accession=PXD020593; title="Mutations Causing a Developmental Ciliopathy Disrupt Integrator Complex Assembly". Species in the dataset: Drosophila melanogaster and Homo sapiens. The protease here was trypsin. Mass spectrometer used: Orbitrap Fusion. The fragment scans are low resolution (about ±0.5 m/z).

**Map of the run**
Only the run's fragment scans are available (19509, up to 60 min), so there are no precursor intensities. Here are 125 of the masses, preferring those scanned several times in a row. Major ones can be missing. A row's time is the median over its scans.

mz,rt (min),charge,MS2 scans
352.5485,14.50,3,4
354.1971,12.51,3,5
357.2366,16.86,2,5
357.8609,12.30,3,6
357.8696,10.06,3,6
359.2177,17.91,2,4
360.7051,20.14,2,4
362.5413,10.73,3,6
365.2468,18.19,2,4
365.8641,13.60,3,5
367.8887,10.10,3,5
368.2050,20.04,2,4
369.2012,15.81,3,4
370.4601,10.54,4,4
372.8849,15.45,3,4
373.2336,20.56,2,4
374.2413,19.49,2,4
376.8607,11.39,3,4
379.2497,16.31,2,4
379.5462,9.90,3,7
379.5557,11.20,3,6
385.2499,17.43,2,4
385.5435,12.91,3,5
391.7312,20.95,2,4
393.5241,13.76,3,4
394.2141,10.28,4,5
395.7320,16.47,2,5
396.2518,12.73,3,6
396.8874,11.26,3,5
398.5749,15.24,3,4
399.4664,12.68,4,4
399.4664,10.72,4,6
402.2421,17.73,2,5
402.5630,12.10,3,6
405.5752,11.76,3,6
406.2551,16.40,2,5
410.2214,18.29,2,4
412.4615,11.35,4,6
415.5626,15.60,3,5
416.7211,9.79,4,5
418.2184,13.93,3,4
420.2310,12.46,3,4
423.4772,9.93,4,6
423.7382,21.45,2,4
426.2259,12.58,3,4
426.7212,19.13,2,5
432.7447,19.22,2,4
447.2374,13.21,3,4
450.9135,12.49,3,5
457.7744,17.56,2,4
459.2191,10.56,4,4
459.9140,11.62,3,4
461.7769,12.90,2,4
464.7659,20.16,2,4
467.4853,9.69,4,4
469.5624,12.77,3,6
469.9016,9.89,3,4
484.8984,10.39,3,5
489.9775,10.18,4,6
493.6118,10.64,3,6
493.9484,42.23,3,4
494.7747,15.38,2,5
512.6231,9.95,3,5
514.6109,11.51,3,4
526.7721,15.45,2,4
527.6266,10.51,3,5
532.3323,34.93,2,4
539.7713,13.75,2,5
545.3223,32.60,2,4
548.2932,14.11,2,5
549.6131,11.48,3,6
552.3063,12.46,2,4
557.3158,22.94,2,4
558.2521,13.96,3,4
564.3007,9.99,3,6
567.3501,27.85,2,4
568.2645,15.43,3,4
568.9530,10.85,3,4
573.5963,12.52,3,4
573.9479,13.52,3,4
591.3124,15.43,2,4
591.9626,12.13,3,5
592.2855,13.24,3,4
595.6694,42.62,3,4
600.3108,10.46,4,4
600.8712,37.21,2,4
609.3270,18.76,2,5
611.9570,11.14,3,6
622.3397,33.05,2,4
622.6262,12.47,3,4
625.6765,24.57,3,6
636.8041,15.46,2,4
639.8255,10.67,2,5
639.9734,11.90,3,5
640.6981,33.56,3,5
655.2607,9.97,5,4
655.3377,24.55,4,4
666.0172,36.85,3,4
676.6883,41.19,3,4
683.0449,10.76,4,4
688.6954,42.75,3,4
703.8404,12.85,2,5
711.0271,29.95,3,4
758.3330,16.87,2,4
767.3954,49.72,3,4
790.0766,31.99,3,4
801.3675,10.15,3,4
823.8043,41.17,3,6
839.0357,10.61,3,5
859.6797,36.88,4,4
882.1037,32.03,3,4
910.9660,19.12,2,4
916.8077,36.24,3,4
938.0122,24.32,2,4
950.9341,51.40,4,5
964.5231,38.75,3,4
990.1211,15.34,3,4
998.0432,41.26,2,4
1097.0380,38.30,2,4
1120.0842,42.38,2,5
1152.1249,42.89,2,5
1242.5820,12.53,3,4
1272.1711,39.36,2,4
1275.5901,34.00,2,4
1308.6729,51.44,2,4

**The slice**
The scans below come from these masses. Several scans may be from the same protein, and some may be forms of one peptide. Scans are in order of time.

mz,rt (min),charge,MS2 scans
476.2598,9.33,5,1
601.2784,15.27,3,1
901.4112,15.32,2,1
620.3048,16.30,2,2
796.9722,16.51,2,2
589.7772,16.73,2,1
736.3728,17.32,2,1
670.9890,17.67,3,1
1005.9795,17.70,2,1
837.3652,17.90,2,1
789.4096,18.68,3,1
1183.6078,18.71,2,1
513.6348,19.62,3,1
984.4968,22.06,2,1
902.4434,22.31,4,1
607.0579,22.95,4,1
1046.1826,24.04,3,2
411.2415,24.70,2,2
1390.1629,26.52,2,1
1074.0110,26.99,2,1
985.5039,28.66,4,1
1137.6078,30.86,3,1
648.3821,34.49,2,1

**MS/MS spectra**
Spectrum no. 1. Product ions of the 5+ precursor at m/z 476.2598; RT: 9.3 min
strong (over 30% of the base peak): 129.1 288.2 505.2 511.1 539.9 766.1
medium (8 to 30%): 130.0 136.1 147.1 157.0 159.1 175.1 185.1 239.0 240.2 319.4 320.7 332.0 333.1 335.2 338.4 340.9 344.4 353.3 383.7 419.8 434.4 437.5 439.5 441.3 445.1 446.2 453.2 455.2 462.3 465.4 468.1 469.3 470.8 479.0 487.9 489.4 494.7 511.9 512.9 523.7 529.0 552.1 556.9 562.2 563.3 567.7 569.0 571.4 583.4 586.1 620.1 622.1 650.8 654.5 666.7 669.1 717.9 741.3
Proposed peptide: KQTNNSSSPTLRPKPTGHLTGR
Confidence: 99%
Not ruled out: none
From: Telomere-associated protein RIF1 (Rif1, Q9XZ34, Drosophila melanogaster)
Matched peaks:
175.1,y1
333.1,y3
446.2,y4
583.4,y5
741.3,y7
766.1,y14++
511.1,y14+++
539.9,y15+++
129.1,b2++
157.0,y1-H2O
239.0,b2-H2O

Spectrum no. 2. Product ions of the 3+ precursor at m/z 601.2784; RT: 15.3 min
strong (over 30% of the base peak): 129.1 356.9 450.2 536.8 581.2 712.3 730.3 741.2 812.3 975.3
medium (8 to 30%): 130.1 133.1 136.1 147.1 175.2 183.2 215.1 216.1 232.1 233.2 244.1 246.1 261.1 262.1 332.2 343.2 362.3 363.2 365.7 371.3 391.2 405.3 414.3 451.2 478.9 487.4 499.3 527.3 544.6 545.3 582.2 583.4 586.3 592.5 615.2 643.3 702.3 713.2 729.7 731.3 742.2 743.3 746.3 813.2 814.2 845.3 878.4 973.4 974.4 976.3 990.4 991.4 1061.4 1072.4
Proposed peptide: KLDAASGSPYAC[Carbamidomethyl]MSTSR
Confidence: 99%
Not ruled out: none
From: Telomere-associated protein RIF1 (Rif1, Q9XZ34, Drosophila melanogaster)
Matched peaks:
175.2,y1
262.1,y2
363.2,y3
450.2,y4
581.2,y5
741.2,y6
371.3,y6++
812.3,y7
975.3,y8
1072.4,y9
536.8,y9++
499.3,b5
586.3,b6
643.3,b7
730.3,b8
365.7,b8++
414.3,b9++
990.4,b10
1061.4,b11
712.3,b8-H2O
405.3,b9-H2O++
136.1,imm(Y)
451.2,y4 M+1
582.2,y5 M+1
713.2,b8-H2O M+1
731.3,b8 M+1
742.2,y6 M+1
813.2,y7 M+1
976.3,y8 M+1
991.4,b10 M+1

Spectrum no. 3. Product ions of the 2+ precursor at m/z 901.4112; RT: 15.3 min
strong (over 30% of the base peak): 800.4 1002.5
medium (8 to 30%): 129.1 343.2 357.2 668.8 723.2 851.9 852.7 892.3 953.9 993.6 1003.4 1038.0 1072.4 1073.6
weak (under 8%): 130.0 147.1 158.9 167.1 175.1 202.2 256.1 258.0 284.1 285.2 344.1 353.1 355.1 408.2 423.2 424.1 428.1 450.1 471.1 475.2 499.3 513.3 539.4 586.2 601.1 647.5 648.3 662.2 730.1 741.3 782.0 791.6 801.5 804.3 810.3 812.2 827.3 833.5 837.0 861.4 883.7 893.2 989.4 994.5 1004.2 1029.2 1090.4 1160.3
Same neutral mass as scan 2, in a different charge state and at about the same time. Shared peaks include scan 2's b5, b6, b8, y1, y4, y6, y7 and y9.
Proposed peptide: KLDAASGSPYAC[Carbamidomethyl]MSTSR
Confidence: 99%
Not ruled out: none
From: Telomere-associated protein RIF1 (Rif1, Q9XZ34, Drosophila melanogaster)
Matched peaks:
175.1,y1
450.1,y4
741.3,y6
812.2,y7
1072.4,y9
357.2,b3
428.1,b4
499.3,b5
586.2,b6
730.1,b8
827.3,b9
810.3,b9-NH3
471.1,a5
723.2,y6-H2O or y14++
892.3,prec-H2O++

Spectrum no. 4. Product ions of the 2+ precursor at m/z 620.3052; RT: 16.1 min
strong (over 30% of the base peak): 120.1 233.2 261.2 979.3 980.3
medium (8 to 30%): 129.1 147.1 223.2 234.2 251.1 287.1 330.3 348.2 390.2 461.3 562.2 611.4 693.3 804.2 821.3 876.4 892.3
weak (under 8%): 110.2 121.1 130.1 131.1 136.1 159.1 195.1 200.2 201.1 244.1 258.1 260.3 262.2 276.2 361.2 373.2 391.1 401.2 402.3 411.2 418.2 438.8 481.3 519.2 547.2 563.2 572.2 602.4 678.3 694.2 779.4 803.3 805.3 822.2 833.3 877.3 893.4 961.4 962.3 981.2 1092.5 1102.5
Proposed peptide: FLSAQMTANEK
Confidence: 99%
Not ruled out: none
From: Telomere-associated protein RIF1 (Rif1, Q9XZ34, Drosophila melanogaster)
Matched peaks:
147.1,y1
276.2,y2
390.2,y3
461.3,y4
562.2,y5
693.3,y6
821.3,y7
411.2,y7++
892.3,y8
979.3,y9
1092.5,y10
261.2,b2
348.2,b3
678.3,b6
779.4,b7
129.1,y1-H2O
258.1,y2-H2O
373.2,y3-NH3
803.3,y7-H2O
804.2,y7-NH3
961.4,y9-H2O
962.3,y9-NH3
330.3,b3-H2O
401.2,b4-H2O
233.2,a2
611.4,prec-H2O++
391.1,y3 M+1
563.2,y5 M+1
694.2,y6 M+1
805.3,y7-NH3 M+1
822.2,y7 M+1
893.4,y8 M+1
980.3,y9 M+1

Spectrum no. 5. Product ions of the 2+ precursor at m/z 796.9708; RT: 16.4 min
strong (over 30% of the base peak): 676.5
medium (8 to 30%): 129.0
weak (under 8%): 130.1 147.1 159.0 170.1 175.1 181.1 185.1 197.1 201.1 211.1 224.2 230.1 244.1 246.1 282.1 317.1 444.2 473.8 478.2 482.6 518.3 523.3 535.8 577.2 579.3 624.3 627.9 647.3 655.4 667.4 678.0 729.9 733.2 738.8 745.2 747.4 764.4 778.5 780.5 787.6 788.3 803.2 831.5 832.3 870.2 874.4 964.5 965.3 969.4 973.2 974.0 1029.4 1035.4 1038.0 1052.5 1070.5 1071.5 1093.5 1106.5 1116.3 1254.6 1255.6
Proposed peptide: KLPPSPVVQSTAAAVK
Confidence: 99%
Not ruled out: none
From: Telomere-associated protein RIF1 (Rif1, Q9XZ34, Drosophila melanogaster)
Matched peaks:
147.1,y1
246.1,y2
317.1,y3
1070.5,y11
535.8,y11++
1254.6,y13
627.9,y13++
676.5,y14++
473.8,b9++
129.0,y1-H2O
667.4,y14-H2O++
1106.5,a11
1071.5,y11 M+1
1255.6,y13 M+1

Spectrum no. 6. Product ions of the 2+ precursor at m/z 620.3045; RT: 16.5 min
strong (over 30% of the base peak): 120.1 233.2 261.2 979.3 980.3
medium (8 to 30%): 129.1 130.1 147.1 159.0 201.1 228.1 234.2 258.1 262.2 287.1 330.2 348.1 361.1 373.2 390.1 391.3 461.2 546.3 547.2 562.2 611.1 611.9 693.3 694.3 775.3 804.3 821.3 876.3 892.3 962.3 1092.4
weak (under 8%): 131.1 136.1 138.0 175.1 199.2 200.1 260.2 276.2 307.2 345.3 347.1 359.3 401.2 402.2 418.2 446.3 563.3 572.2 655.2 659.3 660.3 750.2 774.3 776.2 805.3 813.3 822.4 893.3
The same precursor as scan 4 and at about the same time. Recurring here: that scan's y3, y4, y5, y6, y7, y8, y9 and y10.
Proposed peptide: FLSAQMTANEK
Confidence: 99%
Not ruled out: none
From: Telomere-associated protein RIF1 (Rif1, Q9XZ34, Drosophila melanogaster)
Matched peaks:
147.1,y1
276.2,y2
390.1,y3
461.2,y4
562.2,y5
693.3,y6
347.1,y6++
821.3,y7
892.3,y8
979.3,y9
1092.4,y10
261.2,b2
348.1,b3
129.1,y1-H2O
258.1,y2-H2O
373.2,y3-NH3
804.3,y7-NH3
962.3,y9-NH3
330.2,b3-H2O
401.2,b4-H2O
233.2,a2
611.1,prec-H2O++
563.3,y5 M+1
694.3,y6 M+1
805.3,y7-NH3 M+1
893.3,y8 M+1
980.3,y9 M+1

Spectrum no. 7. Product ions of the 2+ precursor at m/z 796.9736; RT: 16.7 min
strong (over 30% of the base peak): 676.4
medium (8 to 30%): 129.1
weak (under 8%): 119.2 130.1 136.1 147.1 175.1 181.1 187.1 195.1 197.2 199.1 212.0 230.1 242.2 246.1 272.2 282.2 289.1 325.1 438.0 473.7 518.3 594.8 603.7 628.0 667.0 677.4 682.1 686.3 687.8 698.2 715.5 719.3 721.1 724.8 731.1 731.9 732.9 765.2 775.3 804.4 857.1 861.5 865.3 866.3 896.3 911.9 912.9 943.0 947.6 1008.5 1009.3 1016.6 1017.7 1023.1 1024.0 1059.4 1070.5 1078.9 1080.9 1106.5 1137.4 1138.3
The same precursor as scan 5 and at about the same time. Shared peaks include that scan's y1, y2, y11 and y14++.
Proposed peptide: KLPPSPVVQSTAAAVK
Confidence: 99%
Not ruled out: none
From: Telomere-associated protein RIF1 (Rif1, Q9XZ34, Drosophila melanogaster)
Matched peaks:
147.1,y1
246.1,y2
775.3,y8
1070.5,y11
676.4,y14++
242.2,b2
719.3,b7
129.1,y1-H2O
1016.6,b10-NH3

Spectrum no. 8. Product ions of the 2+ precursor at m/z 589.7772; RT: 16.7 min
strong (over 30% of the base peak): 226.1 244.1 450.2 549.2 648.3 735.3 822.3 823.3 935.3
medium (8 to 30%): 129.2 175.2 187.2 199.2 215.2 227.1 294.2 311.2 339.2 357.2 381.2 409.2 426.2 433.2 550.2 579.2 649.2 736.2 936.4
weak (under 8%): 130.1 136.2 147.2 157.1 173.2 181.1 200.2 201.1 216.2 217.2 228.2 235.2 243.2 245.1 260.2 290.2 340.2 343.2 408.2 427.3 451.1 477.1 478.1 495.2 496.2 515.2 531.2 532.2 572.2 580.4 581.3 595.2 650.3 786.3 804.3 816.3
Proposed peptide: ENLSSVVC[Carbamidomethyl]DR
Confidence: 99%
Not ruled out: none
From: Telomere-associated protein RIF1 (Rif1, Q9XZ34, Drosophila melanogaster)
Matched peaks:
175.2,y1
290.2,y2
450.2,y3
549.2,y4
648.3,y5
735.3,y6
822.3,y7
935.3,y8
244.1,b2
357.2,b3
157.1,y1-H2O
433.2,y3-NH3
532.2,y4-NH3
804.3,y7-H2O
226.1,b2-H2O
339.2,b3-H2O
426.2,b4-H2O
451.1,y3 M+1
550.2,y4 M+1
649.2,y5 M+1
736.2,y6 M+1
823.3,y7 M+1
936.4,y8 M+1

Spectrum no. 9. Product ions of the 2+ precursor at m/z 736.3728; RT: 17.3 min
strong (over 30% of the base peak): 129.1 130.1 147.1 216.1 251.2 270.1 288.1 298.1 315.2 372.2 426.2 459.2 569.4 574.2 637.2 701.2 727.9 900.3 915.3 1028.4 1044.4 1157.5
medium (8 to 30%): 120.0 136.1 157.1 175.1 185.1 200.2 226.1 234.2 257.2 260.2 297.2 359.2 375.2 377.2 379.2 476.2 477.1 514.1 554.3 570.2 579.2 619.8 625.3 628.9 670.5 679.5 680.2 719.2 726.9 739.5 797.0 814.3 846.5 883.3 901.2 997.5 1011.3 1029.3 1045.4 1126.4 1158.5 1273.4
Proposed peptide: TNVLETLSENHSK
Confidence: 99%
Not ruled out: none
From: Telomere-associated protein RIF1 (Rif1, Q9XZ34, Drosophila melanogaster)
Matched peaks:
147.1,y1
234.2,y2
701.2,y6
814.3,y7
915.3,y8
1044.4,y9
1157.5,y10
579.2,y10++
628.9,y11++
216.1,b2
315.2,b3
129.1,y1-H2O
297.2,b3-H2O
298.1,b3-NH3
619.8,b11++ or y11-H2O++
1045.4,y9 M+1
1158.5,y10 M+1

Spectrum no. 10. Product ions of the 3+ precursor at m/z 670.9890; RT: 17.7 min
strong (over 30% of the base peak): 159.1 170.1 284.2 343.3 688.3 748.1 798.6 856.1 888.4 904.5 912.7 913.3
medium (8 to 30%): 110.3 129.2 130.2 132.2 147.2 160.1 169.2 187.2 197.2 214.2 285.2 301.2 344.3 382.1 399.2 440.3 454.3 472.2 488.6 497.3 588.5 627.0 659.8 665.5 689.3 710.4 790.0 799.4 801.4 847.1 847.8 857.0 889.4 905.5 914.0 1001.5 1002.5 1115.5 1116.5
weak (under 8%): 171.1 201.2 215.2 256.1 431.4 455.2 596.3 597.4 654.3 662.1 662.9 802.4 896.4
Proposed peptide: WNDTGNAHNISISEEPVK
Confidence: 99%
Not ruled out: none
From: Telomere-associated protein RIF1 (Rif1, Q9XZ34, Drosophila melanogaster)
Matched peaks:
147.2,y1
343.3,y3
472.2,y4
688.3,y6
801.4,y7
888.4,y8
1001.5,y9
1115.5,y10
627.0,y11++
748.1,y14++
798.6,y15++
856.1,y16++
913.3,y17++
301.2,b2
896.4,b8
130.2,y1-NH3
454.3,y4-H2O
710.4,y13-H2O++
399.2,b3-NH3
159.1,imm(W)
689.3,y6 M+1
802.4,y7 M+1
889.4,y8 M+1
1002.5,y9 M+1
1116.5,y10 M+1

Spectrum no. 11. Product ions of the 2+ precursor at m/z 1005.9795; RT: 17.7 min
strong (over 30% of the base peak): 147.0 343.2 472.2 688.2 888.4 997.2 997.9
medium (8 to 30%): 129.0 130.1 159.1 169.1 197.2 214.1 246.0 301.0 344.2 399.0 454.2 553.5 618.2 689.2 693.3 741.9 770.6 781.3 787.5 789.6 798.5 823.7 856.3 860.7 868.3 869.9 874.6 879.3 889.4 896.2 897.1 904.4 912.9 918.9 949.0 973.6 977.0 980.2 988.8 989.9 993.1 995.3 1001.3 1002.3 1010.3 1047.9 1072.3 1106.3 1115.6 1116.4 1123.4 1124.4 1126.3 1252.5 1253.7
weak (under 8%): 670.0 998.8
Same neutral mass as scan 10, in a different charge state and at about the same time. Recurring here: scan 10's y3, y4, y6, y8, y9, y10, y15++ and y17++.
Proposed peptide: WNDTGNAHNISISEEPVK
Confidence: 99%
Not ruled out: none
From: Telomere-associated protein RIF1 (Rif1, Q9XZ34, Drosophila melanogaster)
Matched peaks:
147.0,y1
246.0,y2
343.2,y3
472.2,y4
688.2,y6
888.4,y8
1001.3,y9
1115.6,y10
1252.5,y11
798.5,y15++
912.9,y17++
301.0,b2
896.2,b8
1010.3,b9
1123.4,b10
129.0,y1-H2O
399.0,b3-NH3
879.3,b8-NH3
1106.3,b10-NH3
868.3,a8
997.2,prec-H2O++
997.9,prec-NH3++
689.2,y6 M+1
889.4,y8 M+1
897.1,b8 M+1
1002.3,y9 M+1
1124.4,b10 M+1

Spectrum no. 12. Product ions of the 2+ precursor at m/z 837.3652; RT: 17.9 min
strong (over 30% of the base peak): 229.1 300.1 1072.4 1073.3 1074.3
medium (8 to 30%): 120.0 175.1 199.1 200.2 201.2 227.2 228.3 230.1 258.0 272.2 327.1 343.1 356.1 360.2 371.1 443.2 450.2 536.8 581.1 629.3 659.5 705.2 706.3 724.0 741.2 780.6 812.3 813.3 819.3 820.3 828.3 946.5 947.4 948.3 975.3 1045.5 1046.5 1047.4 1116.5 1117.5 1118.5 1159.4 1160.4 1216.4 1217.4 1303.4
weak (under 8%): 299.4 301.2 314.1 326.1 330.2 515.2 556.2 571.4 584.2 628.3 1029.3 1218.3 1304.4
Relative to scan 3, this peptide measures about 128.09 Da lighter. The peaks in common include that scan's y1, y4, y6, y7 and y9. Moved by the same mass: that scan's b3 to 229.1 (b2 here), b4 to 300.1 (b3 here), b5 to 371.1 (b4 here).
Proposed peptide: LDAASGSPYAC[Carbamidomethyl]MSTSR
Confidence: 99%
Not ruled out: none
From: Telomere-associated protein RIF1 (Rif1, Q9XZ34, Drosophila melanogaster)
Matched peaks:
175.1,y1
450.2,y4
581.1,y5
741.2,y6
812.3,y7
975.3,y8
1072.4,y9
536.8,y9++
1159.4,y10
1216.4,y11
1303.4,y12
229.1,b2
300.1,b3
371.1,b4
515.2,b6
571.4,y10-H2O++
584.2,b7-H2O
201.2,a2
272.2,a3
343.1,a4
828.3,prec-H2O++
813.3,y7 M+1
1073.3,y9 M+1
1217.4,y11 M+1
1304.4,y12 M+1

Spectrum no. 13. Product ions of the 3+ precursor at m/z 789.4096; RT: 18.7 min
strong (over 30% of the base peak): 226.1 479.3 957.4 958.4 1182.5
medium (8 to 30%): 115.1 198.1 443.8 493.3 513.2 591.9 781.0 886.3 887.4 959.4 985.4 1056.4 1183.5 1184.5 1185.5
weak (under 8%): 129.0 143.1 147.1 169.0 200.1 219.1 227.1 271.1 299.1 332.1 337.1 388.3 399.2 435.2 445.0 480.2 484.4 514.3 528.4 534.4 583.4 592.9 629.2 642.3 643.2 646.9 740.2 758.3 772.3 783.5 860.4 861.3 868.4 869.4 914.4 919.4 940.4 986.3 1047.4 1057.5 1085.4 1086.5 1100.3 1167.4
Proposed peptide: AAQKETEQVAQPQPAFEPQLR
Confidence: 99%
Not ruled out: none
From: Telomere-associated protein RIF1 (Rif1, Q9XZ34, Drosophila melanogaster)
Matched peaks:
513.2,y4
642.3,y5
860.4,y7
957.4,y8
479.3,y8++
1085.4,y9
1182.5,y10
591.9,y10++
143.1,b2
200.1,b4++
629.2,b6
758.3,b7
886.3,b8
443.8,b8++
985.4,b9
493.3,b9++
1056.4,b10
772.3,y6-NH3
940.4,y8-NH3
740.2,b7-H2O
1167.4,b11-NH3
115.1,a2
514.3,y4 M+1
643.2,y5 M+1
861.3,y7 M+1
887.4,b8 M+1
958.4,y8 M+1
986.3,b9 M+1
1057.5,b10 M+1
1086.5,y9 M+1
1183.5,y10 M+1

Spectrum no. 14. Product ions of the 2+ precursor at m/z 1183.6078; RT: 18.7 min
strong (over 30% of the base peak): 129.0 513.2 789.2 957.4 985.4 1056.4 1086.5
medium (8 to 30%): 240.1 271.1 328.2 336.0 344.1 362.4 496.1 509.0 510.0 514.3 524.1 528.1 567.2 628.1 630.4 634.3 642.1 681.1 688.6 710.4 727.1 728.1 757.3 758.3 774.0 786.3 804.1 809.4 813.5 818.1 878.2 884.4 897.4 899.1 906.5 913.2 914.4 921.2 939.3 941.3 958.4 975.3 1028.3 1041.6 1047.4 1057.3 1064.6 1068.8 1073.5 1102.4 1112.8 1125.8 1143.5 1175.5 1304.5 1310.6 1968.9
The same neutral mass as scan 13, in a different charge state and at about the same time. Shared peaks include that scan's b7, b9, b10, y4 and y8.
Proposed peptide: AAQKETEQVAQPQPAFEPQLR
Confidence: 99%
Not ruled out: none
From: Telomere-associated protein RIF1 (Rif1, Q9XZ34, Drosophila melanogaster)
Matched peaks:
513.2,y4
789.2,y6
957.4,y8
1310.6,y11
1112.8,y19++
528.1,b5
758.3,b7
985.4,b9
1056.4,b10
496.1,y4-NH3
271.1,b3 or y2-NH3
1175.5,prec-NH3++
514.3,y4 M+1
958.4,y8 M+1
1057.3,b10 M+1

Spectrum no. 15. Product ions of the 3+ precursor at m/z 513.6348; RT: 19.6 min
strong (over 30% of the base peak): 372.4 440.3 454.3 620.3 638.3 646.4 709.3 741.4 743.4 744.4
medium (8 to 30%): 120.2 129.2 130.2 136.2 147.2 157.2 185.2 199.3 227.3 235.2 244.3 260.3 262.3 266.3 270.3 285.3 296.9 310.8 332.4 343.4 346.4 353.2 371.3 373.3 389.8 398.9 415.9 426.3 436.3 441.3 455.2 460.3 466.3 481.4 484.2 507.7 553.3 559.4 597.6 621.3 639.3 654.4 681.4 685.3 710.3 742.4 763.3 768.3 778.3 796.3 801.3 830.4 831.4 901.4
Proposed peptide: RLPSPSASPSVSILK
Confidence: 99%
Not ruled out: none
From: Telomere-associated protein RIF1 (Rif1, Q9XZ34, Drosophila melanogaster)
Matched peaks:
260.3,y2
460.3,y4
559.4,y5
646.4,y6
743.4,y7
372.4,y7++
830.4,y8
415.9,y8++
901.4,y9
454.3,b4
638.3,b6
709.3,b7
796.3,b8
398.9,b8++
620.3,b6-H2O
778.3,b8-H2O
507.7,prec-H2O+++
455.2,b4 M+1
639.3,b6 M+1
710.3,b7 M+1
744.4,y7 M+1
831.4,y8 M+1

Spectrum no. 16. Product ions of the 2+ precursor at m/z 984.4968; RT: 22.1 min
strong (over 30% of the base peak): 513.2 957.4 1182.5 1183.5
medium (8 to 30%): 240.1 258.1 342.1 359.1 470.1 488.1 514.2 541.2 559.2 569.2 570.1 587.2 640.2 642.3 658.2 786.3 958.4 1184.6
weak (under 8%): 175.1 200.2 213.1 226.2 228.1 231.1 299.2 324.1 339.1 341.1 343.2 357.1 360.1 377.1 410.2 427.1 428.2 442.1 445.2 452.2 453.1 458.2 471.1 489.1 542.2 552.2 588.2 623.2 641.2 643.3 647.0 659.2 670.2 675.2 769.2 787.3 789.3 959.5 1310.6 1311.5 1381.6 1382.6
Against scan 14, the neutral mass is about 398.22 Da lighter. Shared peaks include scan 14's y4, y6, y8 and y11. Shifted by that mass: scan 14's b7 to 360.1 (b3 here), b9 to 587.2 (b5 here), b10 to 658.2 (b6 here).
Proposed peptide: ETEQVAQPQPAFEPQLR
Confidence: 99%
Not ruled out: none
From: Telomere-associated protein RIF1 (Rif1, Q9XZ34, Drosophila melanogaster)
Matched peaks:
175.1,y1
513.2,y4
642.3,y5
789.3,y6
957.4,y8
1182.5,y10
1310.6,y11
1381.6,y12
231.1,b2
360.1,b3
488.1,b4
587.2,b5
658.2,b6
786.3,b7
213.1,b2-H2O
342.1,b3-H2O
470.1,b4-H2O
569.2,b5-H2O
640.2,b6-H2O
769.2,b7-NH3
559.2,a5
489.1,b4 M+1
514.2,y4 M+1
588.2,b5 M+1
643.3,y5 M+1
659.2,b6 M+1
787.3,b7 M+1
958.4,y8 M+1
1183.5,y10 M+1
1382.6,y12 M+1

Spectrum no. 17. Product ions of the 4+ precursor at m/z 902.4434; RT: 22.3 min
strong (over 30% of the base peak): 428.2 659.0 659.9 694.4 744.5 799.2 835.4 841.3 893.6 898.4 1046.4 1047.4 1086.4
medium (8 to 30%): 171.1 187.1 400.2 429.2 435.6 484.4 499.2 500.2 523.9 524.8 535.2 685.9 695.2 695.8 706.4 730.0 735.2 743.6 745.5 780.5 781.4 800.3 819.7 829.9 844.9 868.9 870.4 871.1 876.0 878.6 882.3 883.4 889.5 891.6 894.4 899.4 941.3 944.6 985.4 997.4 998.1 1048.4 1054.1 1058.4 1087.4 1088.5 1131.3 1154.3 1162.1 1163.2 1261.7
Proposed peptide: AQDRAEQVSTPTSELNELTGTDHTSTPIQAPPSK
Confidence: 90%
Not ruled out: none
From: Telomere-associated protein RIF1 (Rif1, Q9XZ34, Drosophila melanogaster)
Matched peaks:
428.2,y4
499.2,y5
876.0,y17++
997.4,y19++
1054.1,y20++
1162.1,y22++
841.3,y24+++
1046.4,y30+++
799.2,b7
400.2,b7++
898.4,b8
1086.4,b10
870.4,a8
985.4,b9 or b18++
429.2,y4 M+1
800.3,b7 M+1
899.4,b8 M+1
1087.4,b10 M+1

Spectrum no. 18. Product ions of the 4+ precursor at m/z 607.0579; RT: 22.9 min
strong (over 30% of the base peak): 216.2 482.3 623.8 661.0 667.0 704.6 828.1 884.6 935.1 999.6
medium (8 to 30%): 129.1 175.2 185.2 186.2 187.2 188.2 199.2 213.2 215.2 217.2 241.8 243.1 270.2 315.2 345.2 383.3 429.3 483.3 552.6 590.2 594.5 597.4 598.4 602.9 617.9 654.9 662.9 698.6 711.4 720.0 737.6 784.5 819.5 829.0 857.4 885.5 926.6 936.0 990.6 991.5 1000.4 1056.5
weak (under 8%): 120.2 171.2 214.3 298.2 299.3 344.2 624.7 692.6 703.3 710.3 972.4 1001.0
Proposed peptide: TNVLETLSENHSKDFLDHAVR
Confidence: 99%
Not ruled out: none
From: Telomere-associated protein RIF1 (Rif1, Q9XZ34, Drosophila melanogaster)
Matched peaks:
175.2,y1
345.2,y3
482.3,y4
241.8,y4++
597.4,y5
710.3,y6
857.4,y7
429.3,y7++
594.5,y10++
662.9,y11++
720.0,y12++
784.5,y13++
828.1,y14++
552.6,y14+++
884.6,y15++
590.2,y15+++
935.1,y16++
623.8,y16+++
999.6,y17++
667.0,y17+++
1056.5,y18++
704.6,y18+++
737.6,y19+++
216.2,b2
315.2,b3
199.2,b2-NH3
298.2,b3-NH3
602.9,prec-H2O++++
120.2,imm(F)
483.3,y4 M+1
598.4,y5 M+1

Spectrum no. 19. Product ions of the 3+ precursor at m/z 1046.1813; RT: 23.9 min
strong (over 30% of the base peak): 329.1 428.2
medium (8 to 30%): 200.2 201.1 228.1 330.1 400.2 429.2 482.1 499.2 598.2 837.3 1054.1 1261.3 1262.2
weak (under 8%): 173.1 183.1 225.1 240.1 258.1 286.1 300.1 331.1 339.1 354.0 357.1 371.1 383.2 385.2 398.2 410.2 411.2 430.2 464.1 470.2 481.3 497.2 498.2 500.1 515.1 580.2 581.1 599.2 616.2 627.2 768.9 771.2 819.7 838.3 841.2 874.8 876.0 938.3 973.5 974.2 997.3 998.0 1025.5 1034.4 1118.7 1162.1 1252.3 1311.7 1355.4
Against scan 17, the neutral mass is about 470.22 Da lighter. The peaks in common include scan 17's y5, y17++, y20++ and y22++. Shifted by that mass: scan 17's b7 to 329.1 (b3 here), b10 to 616.2 (b6 here).
Proposed peptide: AEQVSTPTSELNELTGTDHTSTPIQAPPSK
Confidence: 99%
Not ruled out: none
From: Telomere-associated protein RIF1 (Rif1, Q9XZ34, Drosophila melanogaster)
Matched peaks:
499.2,y5
837.3,y8
1025.5,y10
768.9,y15++
876.0,y17++
1054.1,y20++
1118.7,y21++
1162.1,y22++
1261.3,y24++
1311.7,y25++
201.1,b2
329.1,b3
515.1,b5
616.2,b6
481.3,y5-H2O
183.1,b2-H2O
497.2,b5-H2O
598.2,b6-H2O
173.1,a2
400.2,a4
428.2,y4 or b4
500.1,y5 M+1
838.3,y8 M+1

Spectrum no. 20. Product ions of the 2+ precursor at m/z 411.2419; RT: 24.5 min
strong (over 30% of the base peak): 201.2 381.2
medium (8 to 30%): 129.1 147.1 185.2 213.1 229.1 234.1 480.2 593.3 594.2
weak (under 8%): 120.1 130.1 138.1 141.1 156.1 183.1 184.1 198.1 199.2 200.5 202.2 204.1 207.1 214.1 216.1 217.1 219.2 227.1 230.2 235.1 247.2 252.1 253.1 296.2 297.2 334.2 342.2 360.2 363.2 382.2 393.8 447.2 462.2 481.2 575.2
Proposed peptide: DLLVFSK
Confidence: 99%
Not ruled out: none
From: Telomere-associated protein RIF1 (Rif1, Q9XZ34, Drosophila melanogaster)
Matched peaks:
147.1,y1
234.1,y2
381.2,y3
480.2,y4
593.3,y5
229.1,b2
342.2,b3
129.1,y1-H2O
216.1,y2-H2O
363.2,y3-H2O
201.2,a2
120.1,imm(F)
382.2,y3 M+1
481.2,y4 M+1
594.2,y5 M+1

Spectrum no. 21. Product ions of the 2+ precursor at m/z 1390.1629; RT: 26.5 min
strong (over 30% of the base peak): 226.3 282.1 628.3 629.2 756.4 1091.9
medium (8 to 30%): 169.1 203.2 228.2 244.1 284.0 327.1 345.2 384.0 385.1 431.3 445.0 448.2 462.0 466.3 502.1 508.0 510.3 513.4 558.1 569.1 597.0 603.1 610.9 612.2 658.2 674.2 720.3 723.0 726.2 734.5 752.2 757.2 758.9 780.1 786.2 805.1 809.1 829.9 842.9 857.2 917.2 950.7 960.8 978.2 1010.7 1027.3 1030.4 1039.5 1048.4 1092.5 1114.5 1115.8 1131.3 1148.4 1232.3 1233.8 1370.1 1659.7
Proposed peptide: SDIPALYNDMSQSQDSASIKPWTPK
Confidence: 99%
Not ruled out: none
From: Telomere-associated protein RIF1 (Rif1, Q9XZ34, Drosophila melanogaster)
Matched peaks:
244.1,y2
345.2,y3
628.3,y5
756.4,y6
1114.5,y10
723.0,y13++
1659.7,y15
1091.9,y19++
1148.4,y20++
203.2,b2
327.1,y3-H2O
629.2,y5 M+1
757.2,y6 M+1

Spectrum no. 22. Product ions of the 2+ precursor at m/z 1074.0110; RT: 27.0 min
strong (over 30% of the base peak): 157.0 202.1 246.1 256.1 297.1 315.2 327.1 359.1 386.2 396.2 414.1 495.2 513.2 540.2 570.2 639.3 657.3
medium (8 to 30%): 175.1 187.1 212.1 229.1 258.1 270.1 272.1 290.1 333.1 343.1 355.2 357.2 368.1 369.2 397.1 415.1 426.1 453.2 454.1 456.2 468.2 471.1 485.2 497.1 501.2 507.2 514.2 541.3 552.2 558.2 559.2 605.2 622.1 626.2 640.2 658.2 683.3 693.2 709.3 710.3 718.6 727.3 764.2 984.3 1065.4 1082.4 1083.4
Proposed peptide: GVVSAVGSPDNVAETAADSSSNL
Confidence: 99%
Not ruled out: none
From: Telomere-associated protein RIF1 (Rif1, Q9XZ34, Drosophila melanogaster)
Matched peaks:
246.1,y2
333.1,y3
507.2,y5
622.1,y6
693.2,y7
764.2,y8
1065.4,y11
157.0,b2
256.1,b3
343.1,b4
414.1,b5
513.2,b6
570.2,b7
657.3,b8
1082.4,b12
229.1,y2-NH3
605.2,y6-NH3
396.2,b5-H2O
495.2,b6-H2O
552.2,b7-H2O
639.3,b8-H2O
386.2,a5
485.2,a6
397.1,b5-H2O M+1
415.1,b5 M+1
514.2,b6 M+1
640.2,b8-H2O M+1
658.2,b8 M+1

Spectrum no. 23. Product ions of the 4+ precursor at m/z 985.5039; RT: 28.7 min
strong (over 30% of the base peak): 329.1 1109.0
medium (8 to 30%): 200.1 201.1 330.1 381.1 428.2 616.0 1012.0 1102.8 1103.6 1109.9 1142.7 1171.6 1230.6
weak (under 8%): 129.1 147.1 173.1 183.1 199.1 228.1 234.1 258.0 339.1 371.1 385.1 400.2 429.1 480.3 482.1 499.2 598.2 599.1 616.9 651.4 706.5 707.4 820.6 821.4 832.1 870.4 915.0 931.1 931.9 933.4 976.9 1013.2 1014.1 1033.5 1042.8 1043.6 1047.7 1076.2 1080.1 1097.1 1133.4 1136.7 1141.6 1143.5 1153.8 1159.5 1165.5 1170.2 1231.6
Against scan 19, this peptide measures about 802.46 Da heavier. The peaks in common include that scan's b2 and b3. Shifted by that mass, divided by the ion's charge: that scan's y15++ to 1170.2 (y22++ here).
Proposed peptide: AEQVSTPTSELNELTGTDHTSTPIQAPPSKDLLVFSK
Confidence: 99%
Not ruled out: none
From: Telomere-associated protein RIF1 (Rif1, Q9XZ34, Drosophila melanogaster)
Matched peaks:
147.1,y1
234.1,y2
381.1,y3
480.3,y4
706.5,y6
1230.6,y11
616.0,y11++
651.4,y12++
1033.5,y19++
1170.2,y22++
1109.0,y31+++
1171.6,y33+++
201.1,b2
329.1,b3
428.2,b4
129.1,y1-H2O
598.2,b6-H2O
173.1,a2
400.2,a4
1102.8,y31-H2O+++ or y31-NH3+++
429.1,b4 M+1
1231.6,y11 M+1

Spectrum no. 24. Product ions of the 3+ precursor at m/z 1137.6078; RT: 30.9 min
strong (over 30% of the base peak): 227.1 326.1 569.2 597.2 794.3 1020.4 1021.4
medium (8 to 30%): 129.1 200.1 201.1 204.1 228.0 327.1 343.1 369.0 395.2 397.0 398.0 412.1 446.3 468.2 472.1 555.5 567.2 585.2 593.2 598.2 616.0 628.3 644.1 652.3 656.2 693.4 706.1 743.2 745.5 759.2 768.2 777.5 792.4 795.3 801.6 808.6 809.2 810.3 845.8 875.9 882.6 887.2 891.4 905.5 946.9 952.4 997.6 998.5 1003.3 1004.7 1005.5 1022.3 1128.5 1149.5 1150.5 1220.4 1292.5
Proposed peptide: VAKPTPVVVIAQSEDLFPEVAAEPEPQPEPVK
Confidence: 90%
Not ruled out: none
From: Telomere-associated protein RIF1 (Rif1, Q9XZ34, Drosophila melanogaster)
Matched peaks:
343.1,y3
472.1,y4
569.2,y5
794.3,y7
1020.4,y9
1149.5,y10
1220.4,y11
882.6,y16++
693.4,b7
792.4,b8
891.4,b9
446.3,b9++
1004.7,b10
326.1,y3-NH3
795.3,y7 M+1
1021.4,y9 M+1
1150.5,y10 M+1

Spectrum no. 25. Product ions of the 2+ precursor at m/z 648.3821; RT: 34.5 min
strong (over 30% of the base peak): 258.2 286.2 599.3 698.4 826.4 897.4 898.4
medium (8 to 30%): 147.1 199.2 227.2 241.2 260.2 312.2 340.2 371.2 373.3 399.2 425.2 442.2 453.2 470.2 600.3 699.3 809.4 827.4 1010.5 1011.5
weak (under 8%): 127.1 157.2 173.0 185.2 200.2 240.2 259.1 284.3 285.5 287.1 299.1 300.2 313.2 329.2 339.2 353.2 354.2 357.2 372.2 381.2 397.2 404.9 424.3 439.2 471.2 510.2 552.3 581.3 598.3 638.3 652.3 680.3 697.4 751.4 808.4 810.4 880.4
Proposed peptide: N[Deamidated]GLLAQVPEILK
Confidence: 98%
Not ruled out: none
From: Telomere-associated protein RIF1 (Rif1, Q9XZ34, Drosophila melanogaster)
Matched peaks:
147.1,y1
260.2,y2
373.3,y3
599.3,y5
698.4,y6
826.4,y7
897.4,y8
1010.5,y9
173.0,b2
286.2,b3
399.2,b4
470.2,b5
598.3,b6
697.4,b7
808.4,y7-H2O
809.4,y7-NH3
880.4,y8-NH3
381.2,b4-H2O
453.2,b5-NH3
258.2,a3
371.2,a4
442.2,a5
471.2,b5 M+1
600.3,y5 M+1
699.3,y6 M+1
810.4,y7-NH3 M+1
827.4,y7 M+1
898.4,y8 M+1
1011.5,y9 M+1

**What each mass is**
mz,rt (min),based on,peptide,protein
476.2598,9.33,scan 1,KQTNNSSSPTLRPKPTGHLTGR,Rif1
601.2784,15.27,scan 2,KLDAASGSPYAC[Carbamidomethyl]MSTSR,Rif1
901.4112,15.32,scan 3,KLDAASGSPYAC[Carbamidomethyl]MSTSR,Rif1
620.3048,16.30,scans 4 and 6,FLSAQMTANEK,Rif1
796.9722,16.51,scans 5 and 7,KLPPSPVVQSTAAAVK,Rif1
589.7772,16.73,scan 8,ENLSSVVC[Carbamidomethyl]DR,Rif1
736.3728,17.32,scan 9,TNVLETLSENHSK,Rif1
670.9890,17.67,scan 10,WNDTGNAHNISISEEPVK,Rif1
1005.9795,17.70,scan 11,WNDTGNAHNISISEEPVK,Rif1
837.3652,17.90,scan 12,LDAASGSPYAC[Carbamidomethyl]MSTSR,Rif1
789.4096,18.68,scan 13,AAQKETEQVAQPQPAFEPQLR,Rif1
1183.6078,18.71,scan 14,AAQKETEQVAQPQPAFEPQLR,Rif1
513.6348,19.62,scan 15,RLPSPSASPSVSILK,Rif1
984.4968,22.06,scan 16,ETEQVAQPQPAFEPQLR,Rif1
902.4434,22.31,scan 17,AQDRAEQVSTPTSELNELTGTDHTSTPIQAPPSK,Rif1
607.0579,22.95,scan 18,TNVLETLSENHSKDFLDHAVR,Rif1
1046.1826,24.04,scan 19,AEQVSTPTSELNELTGTDHTSTPIQAPPSK,Rif1
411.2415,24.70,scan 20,DLLVFSK,Rif1
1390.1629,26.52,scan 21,SDIPALYNDMSQSQDSASIKPWTPK,Rif1
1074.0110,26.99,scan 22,GVVSAVGSPDNVAETAADSSSNL,Rif1
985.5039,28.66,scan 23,AEQVSTPTSELNELTGTDHTSTPIQAPPSKDLLVFSK,Rif1
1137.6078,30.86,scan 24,VAKPTPVVVIAQSEDLFPEVAAEPEPQPEPVK,Rif1
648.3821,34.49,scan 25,N[Deamidated]GLLAQVPEILK,Rif1

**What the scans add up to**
- Scans 1, 2, 3, 4, 5, 6, 7, 8, 9, 10, 11, 12, 13, 14, 15, 16, 17, 18, 19, 20, 21, 22, 23, 24 and 25: 20 peptides of Telomere-associated protein RIF1 (Rif1, Q9XZ34, Drosophila melanogaster). These scans cover residues 721-745, 826-846, 850-865, 869-900, 964-985, 997-1013, 1023-1078, 1194-1211, 1266-1276, 1279-1309, 1331-1342 and 1394-1416 of its 1416 residues.